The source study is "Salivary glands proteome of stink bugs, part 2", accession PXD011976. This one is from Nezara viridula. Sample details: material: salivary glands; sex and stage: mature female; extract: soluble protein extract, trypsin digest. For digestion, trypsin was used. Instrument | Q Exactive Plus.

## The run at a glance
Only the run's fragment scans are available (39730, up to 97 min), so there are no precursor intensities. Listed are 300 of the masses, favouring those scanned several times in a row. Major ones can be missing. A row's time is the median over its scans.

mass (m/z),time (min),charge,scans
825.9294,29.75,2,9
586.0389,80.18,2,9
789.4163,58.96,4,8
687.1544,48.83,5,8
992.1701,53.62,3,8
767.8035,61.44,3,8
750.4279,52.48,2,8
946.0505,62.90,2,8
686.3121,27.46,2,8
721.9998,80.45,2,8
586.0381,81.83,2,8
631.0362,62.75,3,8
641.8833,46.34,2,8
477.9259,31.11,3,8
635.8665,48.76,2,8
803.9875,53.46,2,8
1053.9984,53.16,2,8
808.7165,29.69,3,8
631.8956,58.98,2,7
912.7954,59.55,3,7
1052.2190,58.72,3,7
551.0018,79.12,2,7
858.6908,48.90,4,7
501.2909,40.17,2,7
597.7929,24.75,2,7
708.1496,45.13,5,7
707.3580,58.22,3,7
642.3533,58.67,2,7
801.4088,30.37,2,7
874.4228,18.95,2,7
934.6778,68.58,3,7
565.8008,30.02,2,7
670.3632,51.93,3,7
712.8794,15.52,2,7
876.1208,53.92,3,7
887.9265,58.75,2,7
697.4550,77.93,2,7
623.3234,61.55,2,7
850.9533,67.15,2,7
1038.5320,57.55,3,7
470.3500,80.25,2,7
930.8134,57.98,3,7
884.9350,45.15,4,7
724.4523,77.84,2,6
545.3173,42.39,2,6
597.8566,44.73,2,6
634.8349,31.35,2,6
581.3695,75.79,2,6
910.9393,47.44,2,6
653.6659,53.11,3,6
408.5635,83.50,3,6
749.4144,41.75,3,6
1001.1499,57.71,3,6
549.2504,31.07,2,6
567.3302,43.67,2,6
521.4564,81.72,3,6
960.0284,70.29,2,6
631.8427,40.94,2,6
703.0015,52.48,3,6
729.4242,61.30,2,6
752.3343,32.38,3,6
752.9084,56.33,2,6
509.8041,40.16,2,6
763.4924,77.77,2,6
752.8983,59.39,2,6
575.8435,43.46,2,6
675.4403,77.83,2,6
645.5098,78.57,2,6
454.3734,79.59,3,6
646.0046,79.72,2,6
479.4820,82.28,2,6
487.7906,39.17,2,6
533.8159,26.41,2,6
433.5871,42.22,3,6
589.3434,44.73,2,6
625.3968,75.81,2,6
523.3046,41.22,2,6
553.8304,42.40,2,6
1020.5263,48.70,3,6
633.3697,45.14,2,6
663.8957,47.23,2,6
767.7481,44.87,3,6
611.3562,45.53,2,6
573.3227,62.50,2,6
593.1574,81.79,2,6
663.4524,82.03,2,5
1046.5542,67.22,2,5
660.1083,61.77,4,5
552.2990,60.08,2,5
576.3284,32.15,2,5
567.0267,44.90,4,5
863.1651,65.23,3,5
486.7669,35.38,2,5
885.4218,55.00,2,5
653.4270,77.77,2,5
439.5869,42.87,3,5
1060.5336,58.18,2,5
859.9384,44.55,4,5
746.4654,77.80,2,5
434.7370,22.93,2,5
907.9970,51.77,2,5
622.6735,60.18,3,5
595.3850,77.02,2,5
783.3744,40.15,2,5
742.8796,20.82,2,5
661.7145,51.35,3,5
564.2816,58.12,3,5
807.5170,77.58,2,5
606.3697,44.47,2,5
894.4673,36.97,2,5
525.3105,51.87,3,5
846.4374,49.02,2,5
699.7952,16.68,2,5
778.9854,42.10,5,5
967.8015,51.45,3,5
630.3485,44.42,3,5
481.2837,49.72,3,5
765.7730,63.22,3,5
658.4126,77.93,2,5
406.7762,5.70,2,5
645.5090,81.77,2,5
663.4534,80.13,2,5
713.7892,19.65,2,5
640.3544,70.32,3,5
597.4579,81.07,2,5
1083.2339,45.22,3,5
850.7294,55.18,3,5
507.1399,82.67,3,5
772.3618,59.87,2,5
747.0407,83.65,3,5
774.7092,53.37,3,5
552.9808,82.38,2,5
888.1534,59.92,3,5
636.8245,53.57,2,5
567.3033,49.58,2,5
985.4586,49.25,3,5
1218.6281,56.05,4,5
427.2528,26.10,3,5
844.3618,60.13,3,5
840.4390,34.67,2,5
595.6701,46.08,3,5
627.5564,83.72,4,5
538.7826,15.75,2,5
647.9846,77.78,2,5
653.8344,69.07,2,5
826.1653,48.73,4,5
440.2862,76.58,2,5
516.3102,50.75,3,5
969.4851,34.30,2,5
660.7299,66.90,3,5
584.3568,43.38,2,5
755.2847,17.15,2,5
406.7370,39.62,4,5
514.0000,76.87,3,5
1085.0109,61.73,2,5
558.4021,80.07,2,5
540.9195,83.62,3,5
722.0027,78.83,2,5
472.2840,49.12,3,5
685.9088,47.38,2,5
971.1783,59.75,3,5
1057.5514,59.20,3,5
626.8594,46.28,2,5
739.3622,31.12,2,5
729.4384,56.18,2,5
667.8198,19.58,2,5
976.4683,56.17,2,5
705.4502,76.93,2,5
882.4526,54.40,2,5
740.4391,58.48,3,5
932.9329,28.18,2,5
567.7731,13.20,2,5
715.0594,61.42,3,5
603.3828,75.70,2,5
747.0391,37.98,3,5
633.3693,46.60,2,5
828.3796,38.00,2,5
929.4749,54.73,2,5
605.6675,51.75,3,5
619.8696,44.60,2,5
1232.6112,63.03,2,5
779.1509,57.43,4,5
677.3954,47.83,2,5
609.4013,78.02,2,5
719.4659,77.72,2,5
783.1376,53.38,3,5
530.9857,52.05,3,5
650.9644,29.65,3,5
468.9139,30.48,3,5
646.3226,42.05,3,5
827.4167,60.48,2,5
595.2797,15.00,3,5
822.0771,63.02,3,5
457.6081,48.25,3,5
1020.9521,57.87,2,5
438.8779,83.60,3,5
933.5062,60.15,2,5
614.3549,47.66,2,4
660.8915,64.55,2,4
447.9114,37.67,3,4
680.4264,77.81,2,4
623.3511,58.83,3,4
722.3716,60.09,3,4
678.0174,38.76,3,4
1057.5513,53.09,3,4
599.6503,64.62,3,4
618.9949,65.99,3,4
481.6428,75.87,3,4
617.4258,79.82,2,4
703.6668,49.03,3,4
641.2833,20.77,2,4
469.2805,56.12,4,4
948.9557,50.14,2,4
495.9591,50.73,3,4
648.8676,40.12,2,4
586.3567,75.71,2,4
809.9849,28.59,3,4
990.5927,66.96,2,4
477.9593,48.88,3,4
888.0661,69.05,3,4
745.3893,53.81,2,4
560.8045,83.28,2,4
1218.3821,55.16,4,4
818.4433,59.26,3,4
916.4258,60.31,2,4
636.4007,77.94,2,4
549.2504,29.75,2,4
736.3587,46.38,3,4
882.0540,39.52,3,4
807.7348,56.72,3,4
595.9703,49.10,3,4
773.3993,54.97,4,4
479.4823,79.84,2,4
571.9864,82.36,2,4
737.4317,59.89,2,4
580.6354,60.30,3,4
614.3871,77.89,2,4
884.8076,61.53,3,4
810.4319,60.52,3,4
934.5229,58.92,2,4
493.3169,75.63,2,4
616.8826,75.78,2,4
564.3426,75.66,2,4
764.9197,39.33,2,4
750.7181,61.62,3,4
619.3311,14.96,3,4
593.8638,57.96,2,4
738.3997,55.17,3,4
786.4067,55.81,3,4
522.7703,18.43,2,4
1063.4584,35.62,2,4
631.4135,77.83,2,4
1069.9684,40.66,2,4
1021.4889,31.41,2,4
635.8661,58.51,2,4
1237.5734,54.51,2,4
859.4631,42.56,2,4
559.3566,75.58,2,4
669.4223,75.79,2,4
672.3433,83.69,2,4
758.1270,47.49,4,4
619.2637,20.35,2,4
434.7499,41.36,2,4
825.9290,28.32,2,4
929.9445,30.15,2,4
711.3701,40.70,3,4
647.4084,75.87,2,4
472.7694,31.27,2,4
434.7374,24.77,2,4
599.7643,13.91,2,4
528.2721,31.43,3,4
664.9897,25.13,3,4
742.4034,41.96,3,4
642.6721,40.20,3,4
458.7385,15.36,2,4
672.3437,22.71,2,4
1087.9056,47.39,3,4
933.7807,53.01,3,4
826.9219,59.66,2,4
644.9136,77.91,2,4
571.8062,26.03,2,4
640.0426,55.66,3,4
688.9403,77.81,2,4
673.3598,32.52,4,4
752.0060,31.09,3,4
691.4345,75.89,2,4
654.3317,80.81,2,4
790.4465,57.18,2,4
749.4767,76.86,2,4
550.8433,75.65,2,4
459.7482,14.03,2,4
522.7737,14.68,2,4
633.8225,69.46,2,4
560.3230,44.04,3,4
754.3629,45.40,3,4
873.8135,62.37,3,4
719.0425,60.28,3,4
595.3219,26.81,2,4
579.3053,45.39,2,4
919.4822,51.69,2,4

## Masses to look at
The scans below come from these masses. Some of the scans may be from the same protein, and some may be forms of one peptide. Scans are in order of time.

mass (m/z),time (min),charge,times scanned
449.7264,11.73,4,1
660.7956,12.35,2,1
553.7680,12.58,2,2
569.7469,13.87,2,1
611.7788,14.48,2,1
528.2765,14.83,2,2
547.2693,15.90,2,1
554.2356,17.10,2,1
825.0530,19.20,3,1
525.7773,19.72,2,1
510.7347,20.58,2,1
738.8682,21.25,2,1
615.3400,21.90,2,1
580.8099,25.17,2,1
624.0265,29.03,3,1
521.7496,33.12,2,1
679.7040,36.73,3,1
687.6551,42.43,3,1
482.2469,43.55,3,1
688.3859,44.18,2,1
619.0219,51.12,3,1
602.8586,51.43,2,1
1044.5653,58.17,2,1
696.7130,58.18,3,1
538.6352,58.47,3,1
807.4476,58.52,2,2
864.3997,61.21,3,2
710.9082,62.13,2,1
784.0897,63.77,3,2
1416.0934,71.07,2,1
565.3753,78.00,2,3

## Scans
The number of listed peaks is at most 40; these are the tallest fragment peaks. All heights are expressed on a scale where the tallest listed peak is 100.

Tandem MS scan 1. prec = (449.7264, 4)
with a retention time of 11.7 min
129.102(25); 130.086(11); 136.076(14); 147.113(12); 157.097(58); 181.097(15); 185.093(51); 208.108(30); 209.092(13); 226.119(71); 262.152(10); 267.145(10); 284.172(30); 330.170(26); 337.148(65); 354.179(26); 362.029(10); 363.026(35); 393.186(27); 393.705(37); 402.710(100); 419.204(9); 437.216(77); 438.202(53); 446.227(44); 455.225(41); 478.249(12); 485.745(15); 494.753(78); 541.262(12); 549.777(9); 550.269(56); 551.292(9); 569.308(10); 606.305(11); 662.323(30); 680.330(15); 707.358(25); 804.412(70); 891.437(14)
Top hit: QPQTPQQPSPTQGHHK [high, 99%]
From: BAT2 N-terminal domain-containing protein (NEZAVI_LOCUS11215, A0A9P0MTV6)
Annotation: 129.102 [y1-H2O], 130.086 [y1-NH3], 147.113 [y1], 157.097 [int(PS-CO)], 185.093 [int(PS)], 208.108 [b2-H2O], 209.092 [b2-NH3], 226.119 [b2], 267.145 [y2-NH3], 284.172 [y2], 330.170 [y9+++], 337.148 [b3-NH3], 354.179 [b3], 393.705 [y7-H2O++], 402.710 [y7++], 437.216 [b4-H2O], 438.202 [b4-NH3], 446.227 [y8++], 455.225 [b4], 478.249 [y4], 485.745 [y9-H2O++], 494.753 [y9++], 549.777 [y10-H2O++], 550.269 [y10-NH3++], 606.305 [y5], 662.323 [b6-H2O], 680.330 [b6], 707.358 [y6], 804.412 [y7], 891.437 [y8]

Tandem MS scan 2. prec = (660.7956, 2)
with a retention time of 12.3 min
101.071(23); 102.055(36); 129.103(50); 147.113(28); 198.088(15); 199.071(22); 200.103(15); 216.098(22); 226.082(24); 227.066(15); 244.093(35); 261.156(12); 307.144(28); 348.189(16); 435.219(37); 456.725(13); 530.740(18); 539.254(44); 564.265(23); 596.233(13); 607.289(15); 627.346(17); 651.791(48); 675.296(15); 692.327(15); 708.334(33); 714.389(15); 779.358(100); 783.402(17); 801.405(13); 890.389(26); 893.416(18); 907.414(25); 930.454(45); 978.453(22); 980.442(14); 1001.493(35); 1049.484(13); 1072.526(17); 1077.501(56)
Top hit: QDPSNATSNVC(cam)K [high, 99%]
From: BAT2 N-terminal domain-containing protein (NEZAVI_LOCUS11215, A0A9P0MTV6)
Annotation: 101.071 [a1], 129.103 [y1-H2O], 147.113 [y1], 216.098 [a2], 226.082 [b2-H2O], 227.066 [b2-NH3], 244.093 [b2], 307.144 [y2], 530.740 [y10-NH3++], 539.254 [y10++], 596.233 [b6-NH3], 607.289 [y5], 651.791 [prec-H2O++], 708.334 [y6], 893.416 [y8], 980.442 [y9], 1077.501 [y10]

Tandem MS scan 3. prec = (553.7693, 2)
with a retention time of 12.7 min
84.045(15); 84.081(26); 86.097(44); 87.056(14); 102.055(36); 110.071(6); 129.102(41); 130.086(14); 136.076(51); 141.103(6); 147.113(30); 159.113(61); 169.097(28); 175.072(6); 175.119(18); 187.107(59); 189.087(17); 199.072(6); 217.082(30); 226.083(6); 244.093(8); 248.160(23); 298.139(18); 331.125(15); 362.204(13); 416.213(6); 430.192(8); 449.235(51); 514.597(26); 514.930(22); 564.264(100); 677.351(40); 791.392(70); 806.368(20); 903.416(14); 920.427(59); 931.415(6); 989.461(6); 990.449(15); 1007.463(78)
Top hit: VSENIDSNTK [high, 99%]
From: ER membrane protein complex subunit 7 beta-sandwich domain-containing protein (NEZAVI_LOCUS11381, A0A9P0MTC1)
Annotation: 84.045 [imm E-H2O], 84.081 [imm K-NH3], 86.097 [imm L/I], 87.056 [imm N], 102.055 [imm E], 129.102 [y1-H2O], 130.086 [y1-NH3], 147.113 [y1], 159.113 [a2], 169.097 [b2-H2O], 187.107 [b2], 189.087 [int(SE-CO)], 199.072 [int(SE-H2O)], 217.082 [int(SE)], 226.083 [int(EN-H2O)], 244.093 [int(EN)], 248.160 [y2], 298.139 [b3-H2O], 331.125 [int(SEN)], 362.204 [y3], 430.192 [b4], 449.235 [y4], 564.264 [y5], 677.351 [y6], 791.392 [y7], 920.427 [y8], 989.461 [y9-H2O], 1007.463 [y9]

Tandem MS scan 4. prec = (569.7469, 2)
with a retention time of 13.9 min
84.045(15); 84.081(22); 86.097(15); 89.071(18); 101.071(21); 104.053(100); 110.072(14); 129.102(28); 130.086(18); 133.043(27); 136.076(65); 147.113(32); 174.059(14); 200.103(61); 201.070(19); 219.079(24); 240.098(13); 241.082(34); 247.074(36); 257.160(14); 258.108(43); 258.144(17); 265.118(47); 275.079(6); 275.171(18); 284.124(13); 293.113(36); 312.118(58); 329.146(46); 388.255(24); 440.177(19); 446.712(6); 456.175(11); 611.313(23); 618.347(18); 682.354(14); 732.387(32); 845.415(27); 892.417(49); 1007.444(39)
Top hit: MDC(cam)NTELQK [high, 99%]
From: DNA helicase (NEZAVI_LOCUS15755, A0A9P0HUA8)
Annotation: 84.045 [imm E-H2O], 84.081 [imm K-NH3], 86.097 [imm L/I], 101.071 [imm Q], 104.053 [imm M], 129.102 [y1-H2O], 130.086 [y1-NH3], 133.043 [imm C(cam)], 147.113 [y1], 219.079 [a2], 247.074 [b2], 257.160 [y2-H2O], 258.144 [y2-NH3], 275.171 [y2], 388.255 [y3], 446.712 [y7++], 618.347 [y5], 732.387 [y6], 892.417 [y7], 1007.444 [y8]

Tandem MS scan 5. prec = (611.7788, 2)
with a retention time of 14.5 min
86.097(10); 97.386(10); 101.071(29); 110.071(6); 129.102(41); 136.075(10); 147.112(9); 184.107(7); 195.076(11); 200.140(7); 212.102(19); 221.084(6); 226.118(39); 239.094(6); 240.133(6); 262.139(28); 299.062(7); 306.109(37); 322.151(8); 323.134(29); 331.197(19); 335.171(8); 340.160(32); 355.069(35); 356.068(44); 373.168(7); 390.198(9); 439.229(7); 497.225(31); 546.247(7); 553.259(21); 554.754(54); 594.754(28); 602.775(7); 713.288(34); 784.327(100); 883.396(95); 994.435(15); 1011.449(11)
Top hit: NPQVAC(cam)YQDK [high, 99%]
From: Uncharacterized protein (NEZAVI_LOCUS13307, A0A9P0HN84)
Annotation: 101.071 [imm Q], 129.102 [y1-H2O], 136.075 [imm Y], 147.112 [y1], 184.107 [a2], 195.076 [b2-NH3], 212.102 [b2], 226.118 [int(PQ)], 262.139 [y2], 322.151 [b3-H2O], 323.134 [b3-NH3], 340.160 [b3], 373.168 [y3-NH3], 390.198 [y3], 439.229 [b4], 497.225 [y8-H2O++], 546.247 [y9-NH3++], 553.259 [y4], 554.754 [y9++], 602.775 [prec-H2O++], 713.288 [y5], 784.327 [y6], 883.396 [y7], 994.435 [y8-NH3], 1011.449 [y8]

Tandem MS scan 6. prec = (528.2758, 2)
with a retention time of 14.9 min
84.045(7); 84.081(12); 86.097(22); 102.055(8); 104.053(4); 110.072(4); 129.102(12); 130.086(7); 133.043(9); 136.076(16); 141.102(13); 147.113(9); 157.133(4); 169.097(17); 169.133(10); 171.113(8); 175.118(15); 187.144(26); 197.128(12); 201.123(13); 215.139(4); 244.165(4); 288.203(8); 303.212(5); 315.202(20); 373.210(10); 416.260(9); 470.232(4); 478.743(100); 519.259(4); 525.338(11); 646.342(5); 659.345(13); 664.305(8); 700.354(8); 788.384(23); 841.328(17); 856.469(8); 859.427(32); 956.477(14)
Top hit: VPAEQDQLR [high, 99%]
From: DNA helicase (NEZAVI_LOCUS15755, A0A9P0HUA8)
Annotation: 84.045 [imm E-H2O], 86.097 [imm L/I], 102.055 [imm E], 141.102 [int(PA-CO)], 169.097 [int(PA)], 169.133 [a2], 175.118 [y1], 197.128 [b2], 288.203 [y2], 416.260 [y3], 470.232 [y8-NH3++], 478.743 [y8++], 659.345 [y5], 788.384 [y6], 859.427 [y7], 956.477 [y8]

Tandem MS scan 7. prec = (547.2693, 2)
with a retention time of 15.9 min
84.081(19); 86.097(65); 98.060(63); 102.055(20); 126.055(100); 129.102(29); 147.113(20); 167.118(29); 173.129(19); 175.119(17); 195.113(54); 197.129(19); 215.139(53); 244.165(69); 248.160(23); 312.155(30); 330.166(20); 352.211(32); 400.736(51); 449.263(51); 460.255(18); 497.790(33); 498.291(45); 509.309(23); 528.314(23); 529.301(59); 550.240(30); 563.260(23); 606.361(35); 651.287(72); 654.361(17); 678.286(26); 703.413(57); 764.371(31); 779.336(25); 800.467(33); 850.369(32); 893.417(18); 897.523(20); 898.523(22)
Top hit: LSEITSGC(cam)AR [high, 99%]
From: CCAAT-binding factor domain-containing protein (NEZAVI_LOCUS2823, A0A9P0EDM8)
Annotation: 86.097 [imm L/I], 102.055 [imm E], 173.129 [a2], 175.119 [y1], 312.155 [b3-H2O], 330.166 [b3], 550.240 [y5], 651.287 [y6], 764.371 [y7], 893.417 [y8]
Probably co-isolated: ELATDEC(cam)VR/2 at m/z 546.75, with 563.260 [y4], 678.286 [y5], 779.336 [y6], 850.369 [y7]

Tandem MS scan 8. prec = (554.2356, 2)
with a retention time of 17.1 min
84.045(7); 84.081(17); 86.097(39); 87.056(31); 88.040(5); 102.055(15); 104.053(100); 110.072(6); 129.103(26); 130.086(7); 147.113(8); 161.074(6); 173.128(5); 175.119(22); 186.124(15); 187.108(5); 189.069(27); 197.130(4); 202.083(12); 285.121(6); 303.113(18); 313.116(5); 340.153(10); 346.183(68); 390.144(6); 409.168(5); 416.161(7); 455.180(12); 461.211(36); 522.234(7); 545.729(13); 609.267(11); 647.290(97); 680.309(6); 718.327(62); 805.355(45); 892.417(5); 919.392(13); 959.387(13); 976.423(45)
Top hit: MGNSAWDGNR [high, 99%]
From: BAT2 N-terminal domain-containing protein (NEZAVI_LOCUS11215, A0A9P0MTV6)
Annotation: 87.056 [imm N], 88.040 [imm D], 104.053 [imm M], 161.074 [a2], 175.119 [y1], 189.069 [b2], 202.083 [int(NS)], 303.113 [b3], 346.183 [y3], 390.144 [b4], 461.211 [y4], 647.290 [y5], 718.327 [y6], 805.355 [y7], 959.387 [y9-NH3], 976.423 [y9]

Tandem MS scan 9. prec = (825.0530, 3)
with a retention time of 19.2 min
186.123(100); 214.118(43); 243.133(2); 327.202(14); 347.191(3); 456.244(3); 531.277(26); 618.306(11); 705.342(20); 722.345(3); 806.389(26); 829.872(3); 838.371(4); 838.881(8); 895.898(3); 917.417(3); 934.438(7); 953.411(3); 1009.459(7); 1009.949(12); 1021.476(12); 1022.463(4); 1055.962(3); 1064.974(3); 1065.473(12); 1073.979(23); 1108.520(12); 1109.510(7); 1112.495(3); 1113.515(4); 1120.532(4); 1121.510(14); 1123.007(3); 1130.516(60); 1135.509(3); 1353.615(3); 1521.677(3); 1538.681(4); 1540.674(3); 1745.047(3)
Top hit: NVIELNDHGQSGTSSQTSSPSAEK [high, 99%]
From: BAT2 N-terminal domain-containing protein (NEZAVI_LOCUS11215, A0A9P0MTV6)
Annotation: 186.123 [a2], 214.118 [b2], 243.133 [int(IE)], 327.202 [b3], 347.191 [y3], 456.244 [b4], 531.277 [y5], 618.306 [y6], 705.342 [y7], 806.389 [y8], 829.872 [y17-NH3++], 838.371 [y17++], 838.881 [y17++ isotope], 895.898 [y18++], 917.417 [y9-NH3], 934.438 [y9], 1009.459 [y20++], 1021.476 [y10], 1064.974 [y21-H2O++], 1065.473 [y21-NH3++], 1073.979 [y21++], 1108.520 [y11], 1120.532 [b10], 1121.510 [y22-H2O++], 1130.516 [y22++], 1353.615 [y14], 1521.677 [b15-H2O], 1538.681 [y16]

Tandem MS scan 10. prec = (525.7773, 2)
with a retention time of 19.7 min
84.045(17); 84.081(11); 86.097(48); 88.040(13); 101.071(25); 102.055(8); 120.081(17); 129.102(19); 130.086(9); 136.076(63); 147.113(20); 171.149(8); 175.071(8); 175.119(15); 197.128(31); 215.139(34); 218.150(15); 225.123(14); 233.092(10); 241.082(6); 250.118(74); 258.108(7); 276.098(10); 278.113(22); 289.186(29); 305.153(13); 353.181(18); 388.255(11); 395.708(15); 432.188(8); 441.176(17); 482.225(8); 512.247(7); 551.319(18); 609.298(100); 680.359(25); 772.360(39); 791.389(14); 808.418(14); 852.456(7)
Top hit: ELQEYVAAK [high, 99%]
From: Luciferin 4-monooxygenase (NEZAVI_LOCUS3158, A0A9P0GYC3)
Annotation: 84.045 [imm E-H2O], 84.081 [imm K-NH3], 86.097 [imm L/I], 101.071 [imm Q], 102.055 [a1], 129.102 [y1-H2O], 130.086 [y1-NH3], 136.076 [imm Y], 147.113 [y1], 215.139 [a2], 218.150 [y2], 225.123 [b2-H2O], 258.108 [int(QE)], 289.186 [y3], 353.181 [b3-H2O], 388.255 [y4], 395.708 [y7-H2O++], 482.225 [b4-H2O], 551.319 [y5], 680.359 [y6], 791.389 [y7-NH3], 808.418 [y7]

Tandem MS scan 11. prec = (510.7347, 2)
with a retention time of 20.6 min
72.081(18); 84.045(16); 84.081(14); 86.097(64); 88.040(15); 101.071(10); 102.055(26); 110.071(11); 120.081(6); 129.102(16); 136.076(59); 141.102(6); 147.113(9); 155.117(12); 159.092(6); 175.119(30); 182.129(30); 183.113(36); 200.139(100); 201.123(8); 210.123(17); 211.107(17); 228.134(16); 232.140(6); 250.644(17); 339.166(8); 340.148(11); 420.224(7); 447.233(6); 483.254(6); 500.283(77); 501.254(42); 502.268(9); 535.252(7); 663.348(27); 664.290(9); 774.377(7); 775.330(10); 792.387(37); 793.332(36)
Top hit: NIEEDSWK [high, 99%]
From: BAT2 N-terminal domain-containing protein (NEZAVI_LOCUS11215, A0A9P0MTV6)
Annotation: 84.045 [imm E-H2O], 84.081 [imm K-NH3], 86.097 [imm L/I], 88.040 [imm D], 102.055 [imm E], 129.102 [y1-H2O], 147.113 [y1], 159.092 [imm W], 200.139 [a2], 210.123 [b2-H2O], 211.107 [b2-NH3], 228.134 [b2], 339.166 [b3-H2O], 340.148 [b3-NH3], 420.224 [y3], 535.252 [y4], 664.290 [y5], 775.330 [y6-H2O], 793.332 [y6]

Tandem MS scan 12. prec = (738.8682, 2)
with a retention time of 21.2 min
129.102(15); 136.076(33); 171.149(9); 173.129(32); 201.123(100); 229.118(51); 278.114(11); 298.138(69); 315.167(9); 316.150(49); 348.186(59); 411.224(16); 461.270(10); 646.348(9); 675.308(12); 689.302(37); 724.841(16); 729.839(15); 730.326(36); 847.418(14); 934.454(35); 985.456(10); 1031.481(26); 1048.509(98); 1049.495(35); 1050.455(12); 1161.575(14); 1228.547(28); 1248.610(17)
Top hit: DISINSNSNAISNK [high, 99%]
From: BAT2 N-terminal domain-containing protein (NEZAVI_LOCUS11215, A0A9P0MTV6)
Annotation: 129.102 [y1-H2O], 201.123 [a2], 229.118 [b2], 298.138 [b3-H2O], 315.167 [int(SIN)], 316.150 [b3], 348.186 [y3], 411.224 [b4-H2O], 461.270 [y4], 646.348 [y6], 847.418 [y8], 934.454 [y9], 1031.481 [y10-NH3], 1048.509 [y10], 1161.575 [y11], 1248.610 [y12]

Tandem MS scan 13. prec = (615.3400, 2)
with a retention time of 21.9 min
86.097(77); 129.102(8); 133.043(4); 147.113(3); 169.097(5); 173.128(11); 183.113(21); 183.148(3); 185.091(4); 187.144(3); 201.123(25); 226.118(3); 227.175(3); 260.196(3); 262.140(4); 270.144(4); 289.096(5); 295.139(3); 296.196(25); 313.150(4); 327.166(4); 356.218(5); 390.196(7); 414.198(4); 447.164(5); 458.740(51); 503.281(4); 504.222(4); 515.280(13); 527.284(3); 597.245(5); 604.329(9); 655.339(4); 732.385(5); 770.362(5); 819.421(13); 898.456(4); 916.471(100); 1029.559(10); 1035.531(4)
Top hit: VTIPSQTIQDK [high, 99%]
From: Luciferin 4-monooxygenase (NEZAVI_LOCUS3158, A0A9P0GYC3)
Annotation: 86.097 [imm L/I], 129.102 [y1-H2O], 147.113 [y1], 173.128 [a2], 183.113 [b2-H2O], 185.091 [int(PS)], 201.123 [b2], 262.140 [y2], 295.139 [int(PSQ-H2O)], 296.196 [b3-H2O], 313.150 [int(PSQ)], 390.196 [y3], 414.198 [int(PSQT)], 458.740 [y8++], 503.281 [y4], 515.280 [y9++], 527.284 [int(PSQTI)], 604.329 [y5], 655.339 [int(PSQTIQ)], 732.385 [y6], 819.421 [y7], 898.456 [y8-H2O], 916.471 [y8], 1029.559 [y9]

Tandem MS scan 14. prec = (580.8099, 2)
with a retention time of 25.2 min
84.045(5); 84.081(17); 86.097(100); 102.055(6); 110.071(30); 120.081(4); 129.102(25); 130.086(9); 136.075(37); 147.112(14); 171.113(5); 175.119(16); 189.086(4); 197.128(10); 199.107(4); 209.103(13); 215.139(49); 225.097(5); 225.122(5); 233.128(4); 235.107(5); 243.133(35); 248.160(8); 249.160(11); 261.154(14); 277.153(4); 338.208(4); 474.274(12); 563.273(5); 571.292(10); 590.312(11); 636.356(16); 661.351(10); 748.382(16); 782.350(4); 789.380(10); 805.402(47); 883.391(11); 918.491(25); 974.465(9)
Top hit: ELLGSASLENK [high, 99%]
From: BAT2 N-terminal domain-containing protein (NEZAVI_LOCUS11215, A0A9P0MTV6)
Annotation: 84.045 [imm E-H2O], 84.081 [imm K-NH3], 86.097 [imm L/I], 102.055 [a1], 129.102 [y1-H2O], 130.086 [y1-NH3], 147.112 [y1], 171.113 [int(LG)], 215.139 [a2], 225.122 [b2-H2O], 243.133 [b2], 261.154 [y2], 338.208 [b3-H2O], 590.312 [y5], 661.351 [y6], 748.382 [y7], 805.402 [y8], 918.491 [y9]

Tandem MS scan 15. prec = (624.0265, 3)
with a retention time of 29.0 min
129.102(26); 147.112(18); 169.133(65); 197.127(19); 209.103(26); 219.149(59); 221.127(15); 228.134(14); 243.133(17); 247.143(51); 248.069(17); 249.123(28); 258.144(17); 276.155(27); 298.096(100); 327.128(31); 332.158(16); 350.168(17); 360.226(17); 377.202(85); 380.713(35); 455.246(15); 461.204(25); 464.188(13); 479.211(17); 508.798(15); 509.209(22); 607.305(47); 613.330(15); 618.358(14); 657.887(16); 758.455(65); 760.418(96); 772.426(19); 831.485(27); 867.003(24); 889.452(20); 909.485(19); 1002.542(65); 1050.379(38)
Top hit: HALQRPLSLIQGPPGTGK [fairly high, 90%]
From: DNA helicase (NEZAVI_LOCUS15755, A0A9P0HUA8)
Annotation: 129.102 [y1-H2O], 147.112 [y1], 209.103 [b2], 221.127 [y5-H2O++], 508.798 [b9++], 613.330 [y7], 618.358 [prec-NH3+++], 657.887 [b12++], 831.485 [y16++], 867.003 [y17++]

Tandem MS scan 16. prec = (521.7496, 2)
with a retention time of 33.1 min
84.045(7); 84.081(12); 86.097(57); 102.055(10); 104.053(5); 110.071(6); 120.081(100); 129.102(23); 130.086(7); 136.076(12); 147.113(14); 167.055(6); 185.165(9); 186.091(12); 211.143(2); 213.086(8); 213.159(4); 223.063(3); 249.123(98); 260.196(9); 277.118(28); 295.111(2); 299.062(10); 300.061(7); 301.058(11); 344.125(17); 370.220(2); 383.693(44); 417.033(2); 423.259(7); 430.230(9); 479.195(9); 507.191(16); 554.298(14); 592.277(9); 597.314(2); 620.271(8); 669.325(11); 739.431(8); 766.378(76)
Top hit: FEPDMYLK [high, 99%]
From: Luciferin 4-monooxygenase (NEZAVI_LOCUS3158, A0A9P0GYC3)
Annotation: 84.045 [imm E-H2O], 84.081 [imm K-NH3], 86.097 [imm L/I], 102.055 [imm E], 104.053 [imm M], 120.081 [imm F], 129.102 [y1-H2O], 130.086 [y1-NH3], 136.076 [imm Y], 147.113 [y1], 213.086 [int(PD)], 249.123 [a2], 260.196 [y2], 277.118 [b2], 295.111 [int(MY)], 344.125 [int(PDM)], 383.693 [y6++], 423.259 [y3], 507.191 [int(PDMY)], 554.298 [y4], 620.271 [int(PDMYL)], 669.325 [y5], 766.378 [y6]

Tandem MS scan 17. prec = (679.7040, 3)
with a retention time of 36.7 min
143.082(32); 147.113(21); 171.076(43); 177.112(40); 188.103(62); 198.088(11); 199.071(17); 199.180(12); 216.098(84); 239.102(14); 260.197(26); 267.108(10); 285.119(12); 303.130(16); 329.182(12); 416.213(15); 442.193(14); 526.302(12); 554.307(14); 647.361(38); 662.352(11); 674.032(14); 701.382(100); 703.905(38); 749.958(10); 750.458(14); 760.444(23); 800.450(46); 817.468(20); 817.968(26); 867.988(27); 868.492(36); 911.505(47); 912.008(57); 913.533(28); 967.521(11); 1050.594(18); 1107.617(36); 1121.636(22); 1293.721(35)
Top hit: NTSTNLISVGHIVPNTEIK [high, 99%]
From: Luciferin 4-monooxygenase (NEZAVI_LOCUS3158, A0A9P0GYC3)
Annotation: 147.113 [y1], 188.103 [a2], 198.088 [b2-H2O], 199.071 [b2-NH3], 216.098 [b2], 260.197 [y2], 285.119 [b3-H2O], 303.130 [b3], 329.182 [int(TNL)], 416.213 [int(STNL)], 442.193 [int(PNTE)], 554.307 [y10++], 647.361 [y12++], 674.032 [prec-NH3+++], 701.382 [y6], 703.905 [y13++], 760.444 [y14++], 800.450 [y7], 817.468 [y15++], 817.968 [y15++ isotope], 867.988 [y16++], 868.492 [y16++ isotope], 911.505 [y17++], 912.008 [y17++ isotope], 913.533 [y8], 1050.594 [y9], 1107.617 [y10], 1293.721 [y12]

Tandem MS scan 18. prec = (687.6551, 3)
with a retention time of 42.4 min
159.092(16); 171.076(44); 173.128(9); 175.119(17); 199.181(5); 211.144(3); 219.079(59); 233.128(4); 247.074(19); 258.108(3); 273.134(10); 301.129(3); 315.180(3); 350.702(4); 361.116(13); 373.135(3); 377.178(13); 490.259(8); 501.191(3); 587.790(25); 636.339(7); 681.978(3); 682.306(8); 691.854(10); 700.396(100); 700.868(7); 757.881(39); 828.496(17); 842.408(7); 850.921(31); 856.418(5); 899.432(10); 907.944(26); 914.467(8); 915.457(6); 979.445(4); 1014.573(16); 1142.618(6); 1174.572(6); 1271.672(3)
Top hit: DMNWDQEQWKPLISDR [high, 99%]
From: DNA helicase (NEZAVI_LOCUS15755, A0A9P0HUA8)
Annotation: 159.092 [imm W], 175.119 [y1], 211.144 [int(PL)], 219.079 [a2], 247.074 [b2], 258.108 [int(QE)], 273.134 [int(NW-CO)], 301.129 [int(NW)], 315.180 [int(WK)], 350.702 [y6++], 361.116 [b3], 373.135 [int(DQE)], 377.178 [y3], 490.259 [y4], 501.191 [int(DQEQ)], 636.339 [y10++], 681.978 [prec-NH3+++], 691.854 [y11-NH3++], 700.396 [y6], 757.881 [y12++], 828.496 [y7], 842.408 [y13-NH3++], 850.921 [y13++], 899.432 [y14-NH3++], 907.944 [y14++], 1014.573 [y8], 1142.618 [y9], 1271.672 [y10]

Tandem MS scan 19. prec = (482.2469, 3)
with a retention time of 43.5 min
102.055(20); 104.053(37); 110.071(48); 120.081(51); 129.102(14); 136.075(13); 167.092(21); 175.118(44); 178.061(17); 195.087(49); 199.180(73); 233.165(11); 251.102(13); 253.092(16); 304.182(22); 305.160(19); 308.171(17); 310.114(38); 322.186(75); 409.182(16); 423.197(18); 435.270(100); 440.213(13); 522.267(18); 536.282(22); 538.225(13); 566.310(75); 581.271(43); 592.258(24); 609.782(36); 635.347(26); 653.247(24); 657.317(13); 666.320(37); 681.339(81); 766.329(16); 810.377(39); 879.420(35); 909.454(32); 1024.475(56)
Top hit: LLGHDVEDMLFR [high, 99%]
From: DNA helicase (NEZAVI_LOCUS15755, A0A9P0HUA8)
Annotation: 102.055 [imm E], 104.053 [imm M], 110.071 [imm H], 120.081 [imm F], 167.092 [int(GH-CO)], 175.118 [y1], 195.087 [int(GH)], 199.180 [a2], 253.092 [int(HD)], 305.160 [y2-NH3], 308.171 [int(LGH)], 310.114 [int(GHD)], 322.186 [y2], 409.182 [int(GHDV)], 423.197 [int(LGHD)], 435.270 [y3], 440.213 [b8++], 536.282 [b5], 566.310 [y4], 581.271 [y9++], 609.782 [y10++], 635.347 [b6], 657.317 [y11-H2O++], 666.320 [y11++], 681.339 [y5], 810.377 [y6], 879.420 [b8], 909.454 [y7], 1024.475 [y8]

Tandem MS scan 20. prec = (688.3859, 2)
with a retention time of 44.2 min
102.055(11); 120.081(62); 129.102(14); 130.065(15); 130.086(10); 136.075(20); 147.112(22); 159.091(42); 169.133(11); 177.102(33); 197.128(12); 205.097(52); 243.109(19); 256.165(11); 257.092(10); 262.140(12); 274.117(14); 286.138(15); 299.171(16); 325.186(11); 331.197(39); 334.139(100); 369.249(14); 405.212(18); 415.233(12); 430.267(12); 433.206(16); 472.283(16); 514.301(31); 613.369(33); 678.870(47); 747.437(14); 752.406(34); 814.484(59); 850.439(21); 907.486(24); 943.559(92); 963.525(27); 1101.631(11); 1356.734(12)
Top hit: FGEVPVAFVVPSK [high, 99%]
From: Luciferin 4-monooxygenase (NEZAVI_LOCUS3158, A0A9P0GYC3)
Annotation: 102.055 [imm E], 120.081 [imm F], 129.102 [y1-H2O], 130.086 [y1-NH3], 147.112 [y1], 169.133 [int(VP-CO)], 177.102 [a2], 197.128 [int(VP)], 205.097 [b2], 286.138 [int(GEV)], 331.197 [y3], 334.139 [b3], 405.212 [a4], 415.233 [int(PVAF)], 430.267 [y4], 433.206 [b4], 472.283 [y9++], 514.301 [int(PVAFV)], 613.369 [int(PVAFVV)], 747.437 [y7], 943.559 [y9]

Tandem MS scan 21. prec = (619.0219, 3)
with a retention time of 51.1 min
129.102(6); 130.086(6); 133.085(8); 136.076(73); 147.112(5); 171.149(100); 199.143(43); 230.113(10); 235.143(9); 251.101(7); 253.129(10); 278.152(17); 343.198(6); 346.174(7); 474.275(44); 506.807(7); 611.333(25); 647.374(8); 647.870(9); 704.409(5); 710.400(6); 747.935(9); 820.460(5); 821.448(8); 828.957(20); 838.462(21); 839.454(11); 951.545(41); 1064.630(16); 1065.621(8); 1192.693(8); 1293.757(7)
Top hit: VVYSLTQLLQVHPVMK [high, 99%]
From: CCAAT-binding factor domain-containing protein (NEZAVI_LOCUS2823, A0A9P0EDM8)
Annotation: 129.102 [y1-H2O], 130.086 [y1-NH3], 136.076 [imm Y], 147.112 [y1], 171.149 [a2], 199.143 [b2], 230.113 [int(TQ)], 251.101 [int(YS)], 278.152 [y2], 343.198 [int(LTQ)], 474.275 [y4], 611.333 [y5], 647.374 [y11++], 647.870 [y11++ isotope], 710.400 [y6], 820.460 [y14-NH3++], 821.448 [y7-NH3], 828.957 [y14++], 838.462 [y7], 951.545 [y8], 1064.630 [y9], 1192.693 [y10], 1293.757 [y11]

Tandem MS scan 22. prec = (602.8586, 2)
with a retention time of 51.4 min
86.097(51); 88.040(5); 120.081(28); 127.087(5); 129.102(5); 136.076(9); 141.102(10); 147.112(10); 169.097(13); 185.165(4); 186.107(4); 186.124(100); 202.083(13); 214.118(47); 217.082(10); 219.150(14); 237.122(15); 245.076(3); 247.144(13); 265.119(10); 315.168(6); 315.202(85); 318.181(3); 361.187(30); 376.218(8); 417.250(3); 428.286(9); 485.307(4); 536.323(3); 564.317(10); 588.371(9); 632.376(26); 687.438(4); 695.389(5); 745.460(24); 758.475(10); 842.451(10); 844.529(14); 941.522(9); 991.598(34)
Top hit: NVFVLGFIPAK [high, 99%]
From: DNA helicase (NEZAVI_LOCUS15755, A0A9P0HUA8)
Annotation: 86.097 [imm L/I], 120.081 [imm F], 129.102 [y1-H2O], 141.102 [int(PA-CO)], 147.112 [y1], 169.097 [int(PA)], 186.124 [a2], 214.118 [b2], 219.150 [int(VF-CO)], 247.144 [int(VF)], 315.202 [y3], 318.181 [int(LGF)], 361.187 [b3], 417.250 [int(FVLG)], 428.286 [y4], 632.376 [y6], 745.460 [y7], 844.529 [y8], 991.598 [y9]
Probably co-isolated: DEDSSVADDIAVLVTQK/3 at m/z 602.30, with 245.076 [b2], 376.218 [y3], 588.371 [y5], 687.438 [y6], 758.475 [y7]

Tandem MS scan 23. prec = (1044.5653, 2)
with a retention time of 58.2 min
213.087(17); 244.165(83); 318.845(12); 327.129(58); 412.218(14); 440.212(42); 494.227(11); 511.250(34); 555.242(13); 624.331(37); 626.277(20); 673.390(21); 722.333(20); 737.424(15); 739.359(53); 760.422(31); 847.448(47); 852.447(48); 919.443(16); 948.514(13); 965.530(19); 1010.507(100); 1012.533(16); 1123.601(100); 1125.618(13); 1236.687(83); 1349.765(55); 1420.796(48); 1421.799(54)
Top hit: IDPDNLALLLYSSGTTGLPK [high, 99%]
From: Luciferin 4-monooxygenase (NEZAVI_LOCUS3158, A0A9P0GYC3)
Annotation: 213.087 [int(DP)], 244.165 [y2], 327.129 [int(PDN)], 440.212 [int(PDNL)], 511.250 [int(PDNLA)], 555.242 [b5], 624.331 [int(PDNLAL)], 673.390 [y7], 722.333 [b7-NH3], 739.359 [b7], 760.422 [y8], 847.448 [y9], 852.447 [b8], 948.514 [b9-NH3], 965.530 [b9], 1010.507 [y10], 1123.601 [y11], 1236.687 [y12], 1349.765 [y13], 1420.796 [y14], 1421.799 [y14 isotope]

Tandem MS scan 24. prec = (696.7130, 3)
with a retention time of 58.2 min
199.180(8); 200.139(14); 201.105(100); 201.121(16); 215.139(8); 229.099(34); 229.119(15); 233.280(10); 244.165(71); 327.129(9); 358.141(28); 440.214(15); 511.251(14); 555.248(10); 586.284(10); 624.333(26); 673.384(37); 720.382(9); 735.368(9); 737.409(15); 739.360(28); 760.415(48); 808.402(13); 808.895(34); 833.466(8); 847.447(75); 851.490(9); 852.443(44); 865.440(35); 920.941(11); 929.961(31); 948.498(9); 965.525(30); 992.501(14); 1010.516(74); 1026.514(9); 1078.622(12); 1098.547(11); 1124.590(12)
The same neutral mass as scan 23, in a different charge state and at about the same time. Recurring here: that scan's b7, b8, b9, y2, y7, y8, y9 and y10.
Top hit: IDPDNLALLLYSSGTTGLPK [high, 99%]
From: Luciferin 4-monooxygenase (NEZAVI_LOCUS3158, A0A9P0GYC3)
Annotation: 201.121 [a2], 229.119 [b2], 244.165 [y2], 327.129 [int(PDN)], 440.214 [int(PDNL)], 511.251 [int(PDNLA)], 624.333 [int(PDNLAL)], 673.384 [y7], 739.360 [b7], 760.415 [y8], 847.447 [y9], 852.443 [b8], 948.498 [b9-NH3], 965.525 [b9], 992.501 [y10-H2O], 1010.516 [y10], 1078.622 [b10]

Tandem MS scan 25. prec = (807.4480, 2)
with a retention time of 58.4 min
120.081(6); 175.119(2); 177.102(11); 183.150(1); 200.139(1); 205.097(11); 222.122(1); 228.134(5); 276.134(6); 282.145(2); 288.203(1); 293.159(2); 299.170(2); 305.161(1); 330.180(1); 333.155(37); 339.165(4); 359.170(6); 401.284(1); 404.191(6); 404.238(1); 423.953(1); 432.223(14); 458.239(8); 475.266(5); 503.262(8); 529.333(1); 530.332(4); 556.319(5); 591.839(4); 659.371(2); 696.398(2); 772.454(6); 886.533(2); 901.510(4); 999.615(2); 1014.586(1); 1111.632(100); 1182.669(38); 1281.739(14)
Top hit: GFQVAPLELEEILR [high, 99%]
From: Luciferin 4-monooxygenase (NEZAVI_LOCUS3158, A0A9P0GYC3)
Annotation: 120.081 [imm F], 175.119 [y1], 177.102 [a2], 200.139 [int(QV-CO)], 205.097 [b2], 228.134 [int(QV)], 276.134 [int(FQ)], 288.203 [y2], 299.170 [int(QVA)], 305.161 [a3], 333.155 [b3], 401.284 [y3], 432.223 [b4], 475.266 [a5], 503.262 [b5], 530.332 [y4], 556.319 [y9++], 591.839 [y10++], 659.371 [y5], 696.398 [y12-H2O++], 772.454 [y6], 1014.586 [y8], 1111.632 [y9], 1182.669 [y10], 1281.739 [y11]

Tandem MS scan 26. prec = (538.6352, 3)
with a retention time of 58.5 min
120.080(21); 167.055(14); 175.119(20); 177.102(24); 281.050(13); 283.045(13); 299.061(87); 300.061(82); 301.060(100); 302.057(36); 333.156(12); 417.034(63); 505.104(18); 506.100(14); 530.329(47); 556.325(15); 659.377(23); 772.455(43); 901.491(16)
The same neutral mass as scan 25, at another charge and at about the same time. Recurring here: that scan's b3, y1, y4, y5, y6 and y9++.
Top hit: GFQVAPLELEEILR [high, 99%]
From: Luciferin 4-monooxygenase (NEZAVI_LOCUS3158, A0A9P0GYC3)
Annotation: 120.080 [imm F], 175.119 [y1], 177.102 [a2], 333.156 [b3], 530.329 [y4], 556.325 [y9++], 659.377 [y5], 772.455 [y6], 901.491 [y7]

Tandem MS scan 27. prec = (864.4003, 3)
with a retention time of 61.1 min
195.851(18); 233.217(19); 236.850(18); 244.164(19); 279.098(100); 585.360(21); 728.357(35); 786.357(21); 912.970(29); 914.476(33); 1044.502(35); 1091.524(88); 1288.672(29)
Top hit: YDMPEMSEVITSFFGGGNEQKPK [low, 60%]; alternatively anything else [low, 40%]
From: ER membrane protein complex subunit 7 beta-sandwich domain-containing protein (NEZAVI_LOCUS11381, A0A9P0MTC1), if the peptide is right
Annotation: 244.164 [y2], 279.098 [b2], 912.970 [y17++], 914.476 [y9], 1044.502 [y10-NH3], 1091.524 [y20++]

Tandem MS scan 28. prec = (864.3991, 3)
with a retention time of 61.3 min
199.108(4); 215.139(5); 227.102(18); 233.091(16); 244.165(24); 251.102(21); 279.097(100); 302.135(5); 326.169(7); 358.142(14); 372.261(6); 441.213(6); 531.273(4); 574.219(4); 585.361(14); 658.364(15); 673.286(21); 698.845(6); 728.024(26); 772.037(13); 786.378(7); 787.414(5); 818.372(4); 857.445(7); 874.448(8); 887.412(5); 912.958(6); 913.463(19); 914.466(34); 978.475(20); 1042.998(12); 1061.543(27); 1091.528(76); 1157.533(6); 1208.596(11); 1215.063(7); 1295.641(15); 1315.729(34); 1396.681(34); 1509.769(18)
Top hit: YDMPEMSEVITSFFGGGNEQKPK [high, 99%]
From: ER membrane protein complex subunit 7 beta-sandwich domain-containing protein (NEZAVI_LOCUS11381, A0A9P0MTC1)
Annotation: 199.108 [int(PE-CO)], 215.139 [int(IT)], 227.102 [int(PE)], 244.165 [y2], 251.102 [a2], 279.097 [b2], 358.142 [int(MPE)], 372.261 [y3], 531.273 [y10++], 574.219 [int(PEMSE)], 673.286 [int(PEMSEV)], 698.845 [y13++], 728.024 [y20+++], 857.445 [y8], 912.958 [y17++], 914.466 [y9], 978.475 [y18++], 1042.998 [y19++], 1061.543 [y10], 1091.528 [y20++], 1208.596 [y11], 1295.641 [y12], 1396.681 [y13], 1509.769 [y14]

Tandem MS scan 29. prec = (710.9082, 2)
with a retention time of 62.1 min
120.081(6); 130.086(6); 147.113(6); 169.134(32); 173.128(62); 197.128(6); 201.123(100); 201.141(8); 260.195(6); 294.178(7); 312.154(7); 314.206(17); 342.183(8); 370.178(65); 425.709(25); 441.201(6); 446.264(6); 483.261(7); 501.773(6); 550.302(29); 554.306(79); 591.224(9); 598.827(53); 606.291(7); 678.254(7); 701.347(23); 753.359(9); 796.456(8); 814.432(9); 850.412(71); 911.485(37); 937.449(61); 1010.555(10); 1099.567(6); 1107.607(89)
Top hit: SLIPVDELFLFK [high, 99%]
From: CCAAT-binding factor domain-containing protein (NEZAVI_LOCUS2823, A0A9P0EDM8)
Annotation: 120.081 [imm F], 130.086 [y1-NH3], 147.113 [y1], 169.134 [int(PV-CO)], 173.128 [a2], 197.128 [int(PV)], 201.123 [b2], 294.178 [y2], 312.154 [int(PVD)], 314.206 [b3], 554.306 [y9++], 701.347 [int(PVDELF)], 796.456 [y6], 911.485 [y7], 1010.555 [y8], 1107.607 [y9]

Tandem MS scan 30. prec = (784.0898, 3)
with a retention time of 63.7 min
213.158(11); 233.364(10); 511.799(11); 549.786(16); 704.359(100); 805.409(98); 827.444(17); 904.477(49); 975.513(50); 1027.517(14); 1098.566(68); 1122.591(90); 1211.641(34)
Top hit: unknown

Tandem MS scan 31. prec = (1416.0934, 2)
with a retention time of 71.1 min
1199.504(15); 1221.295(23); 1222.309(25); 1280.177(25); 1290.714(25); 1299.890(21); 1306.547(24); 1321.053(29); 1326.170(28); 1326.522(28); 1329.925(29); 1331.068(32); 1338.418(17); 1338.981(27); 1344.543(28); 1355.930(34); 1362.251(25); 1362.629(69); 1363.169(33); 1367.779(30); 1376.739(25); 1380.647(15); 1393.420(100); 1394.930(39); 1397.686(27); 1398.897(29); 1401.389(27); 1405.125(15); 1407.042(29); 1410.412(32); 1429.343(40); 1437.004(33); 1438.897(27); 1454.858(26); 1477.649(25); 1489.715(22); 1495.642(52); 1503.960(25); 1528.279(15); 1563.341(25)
Top hit: no peptide assigned

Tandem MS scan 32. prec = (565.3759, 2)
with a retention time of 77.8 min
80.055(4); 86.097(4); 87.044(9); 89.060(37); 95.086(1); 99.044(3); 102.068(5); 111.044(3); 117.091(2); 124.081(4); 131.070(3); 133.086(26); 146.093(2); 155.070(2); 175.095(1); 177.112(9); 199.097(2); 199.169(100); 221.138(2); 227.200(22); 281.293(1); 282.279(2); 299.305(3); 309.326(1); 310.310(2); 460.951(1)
Top hit: no peptide assigned

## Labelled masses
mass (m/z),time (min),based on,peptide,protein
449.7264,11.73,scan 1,QPQTPQQPSPTQGHHK,BAT2 N-terminal domain-containing protein (A0A9P0MTV6)
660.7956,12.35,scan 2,QDPSNATSNVC(cam)K,BAT2 N-terminal domain-containing protein (A0A9P0MTV6)
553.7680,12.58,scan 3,VSENIDSNTK,ER membrane protein complex subunit 7 beta-sandwich domain-containing protein (A0A9P0MTC1)
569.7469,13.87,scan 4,MDC(cam)NTELQK,DNA helicase (A0A9P0HUA8)
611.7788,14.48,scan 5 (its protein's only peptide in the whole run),NPQVAC(cam)YQDK,Uncharacterized protein (A0A9P0HN84) (rests on one peptide)
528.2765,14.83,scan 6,VPAEQDQLR,DNA helicase (A0A9P0HUA8)
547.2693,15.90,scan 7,LSEITSGC(cam)AR,CCAAT-binding factor domain-containing protein (A0A9P0EDM8)
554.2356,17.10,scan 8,MGNSAWDGNR,BAT2 N-terminal domain-containing protein (A0A9P0MTV6)
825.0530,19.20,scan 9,NVIELNDHGQSGTSSQTSSPSAEK,BAT2 N-terminal domain-containing protein (A0A9P0MTV6)
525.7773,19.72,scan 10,ELQEYVAAK,Luciferin 4-monooxygenase (A0A9P0GYC3)
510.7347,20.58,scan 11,NIEEDSWK,BAT2 N-terminal domain-containing protein (A0A9P0MTV6)
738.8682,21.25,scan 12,DISINSNSNAISNK,BAT2 N-terminal domain-containing protein (A0A9P0MTV6)
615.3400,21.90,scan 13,VTIPSQTIQDK,Luciferin 4-monooxygenase (A0A9P0GYC3)
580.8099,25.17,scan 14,ELLGSASLENK,BAT2 N-terminal domain-containing protein (A0A9P0MTV6)
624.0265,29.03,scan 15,HALQRPLSLIQGPPGTGK,DNA helicase (A0A9P0HUA8)
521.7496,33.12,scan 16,FEPDMYLK,Luciferin 4-monooxygenase (A0A9P0GYC3)
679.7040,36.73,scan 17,NTSTNLISVGHIVPNTEIK,Luciferin 4-monooxygenase (A0A9P0GYC3)
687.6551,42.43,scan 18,DMNWDQEQWKPLISDR,DNA helicase (A0A9P0HUA8)
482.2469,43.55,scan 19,LLGHDVEDMLFR,DNA helicase (A0A9P0HUA8)
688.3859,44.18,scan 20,FGEVPVAFVVPSK,Luciferin 4-monooxygenase (A0A9P0GYC3)
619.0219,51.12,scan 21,VVYSLTQLLQVHPVMK,CCAAT-binding factor domain-containing protein (A0A9P0EDM8)
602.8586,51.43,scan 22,NVFVLGFIPAK,DNA helicase (A0A9P0HUA8)
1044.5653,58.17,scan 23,IDPDNLALLLYSSGTTGLPK,Luciferin 4-monooxygenase (A0A9P0GYC3)
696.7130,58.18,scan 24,IDPDNLALLLYSSGTTGLPK,Luciferin 4-monooxygenase (A0A9P0GYC3)
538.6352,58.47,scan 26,GFQVAPLELEEILR,Luciferin 4-monooxygenase (A0A9P0GYC3)
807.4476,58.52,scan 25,GFQVAPLELEEILR,Luciferin 4-monooxygenase (A0A9P0GYC3)
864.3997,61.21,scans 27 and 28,YDMPEMSEVITSFFGGGNEQKPK,ER membrane protein complex subunit 7 beta-sandwich domain-containing protein (A0A9P0MTC1)
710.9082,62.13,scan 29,SLIPVDELFLFK,CCAAT-binding factor domain-containing protein (A0A9P0EDM8)
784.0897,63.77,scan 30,unknown,-
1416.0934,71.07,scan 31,unknown,-
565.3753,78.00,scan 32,"likely an ethoxylated polymer, one of a series 44.026 Da apart in neutral mass",-

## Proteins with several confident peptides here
- Scans 1, 2, 8, 9, 11, 12 and 14: 7 peptides of BAT2 N-terminal domain-containing protein (NEZAVI_LOCUS11215, A0A9P0MTV6). These scans cover residues 641-650, 794-812, 884-897, 1383-1406, 1648-1659 and 2031-2046 of its 2188 residues.
- Scans 3 and 28: 2 peptides of ER membrane protein complex subunit 7 beta-sandwich domain-containing protein (NEZAVI_LOCUS11381, A0A9P0MTC1). These scans cover residues 26-35 and 198-220 of its 235 residues. Scan 27 may belong here too.
- Scans 4, 6, 15, 18, 19 and 22: 6 peptides of DNA helicase (NEZAVI_LOCUS15755, A0A9P0HUA8). These scans cover residues 83-93, 114-129, 138-146, 338-349, 374-391 and 461-469 of its 1059 residues.
- Scans 7, 21 and 29: 3 peptides of CCAAT-binding factor domain-containing protein (NEZAVI_LOCUS2823, A0A9P0EDM8). These scans cover residues 165-174, 252-267 and 675-686 of its 932 residues.
- Scans 10, 13, 16, 17, 20, 23, 24, 25 and 26: 7 peptides of Luciferin 4-monooxygenase (NEZAVI_LOCUS3158, A0A9P0GYC3). These scans cover residues 41-51, 208-227, 294-301, 380-398, 471-484, 502-514 and 521-529 of its 565 residues.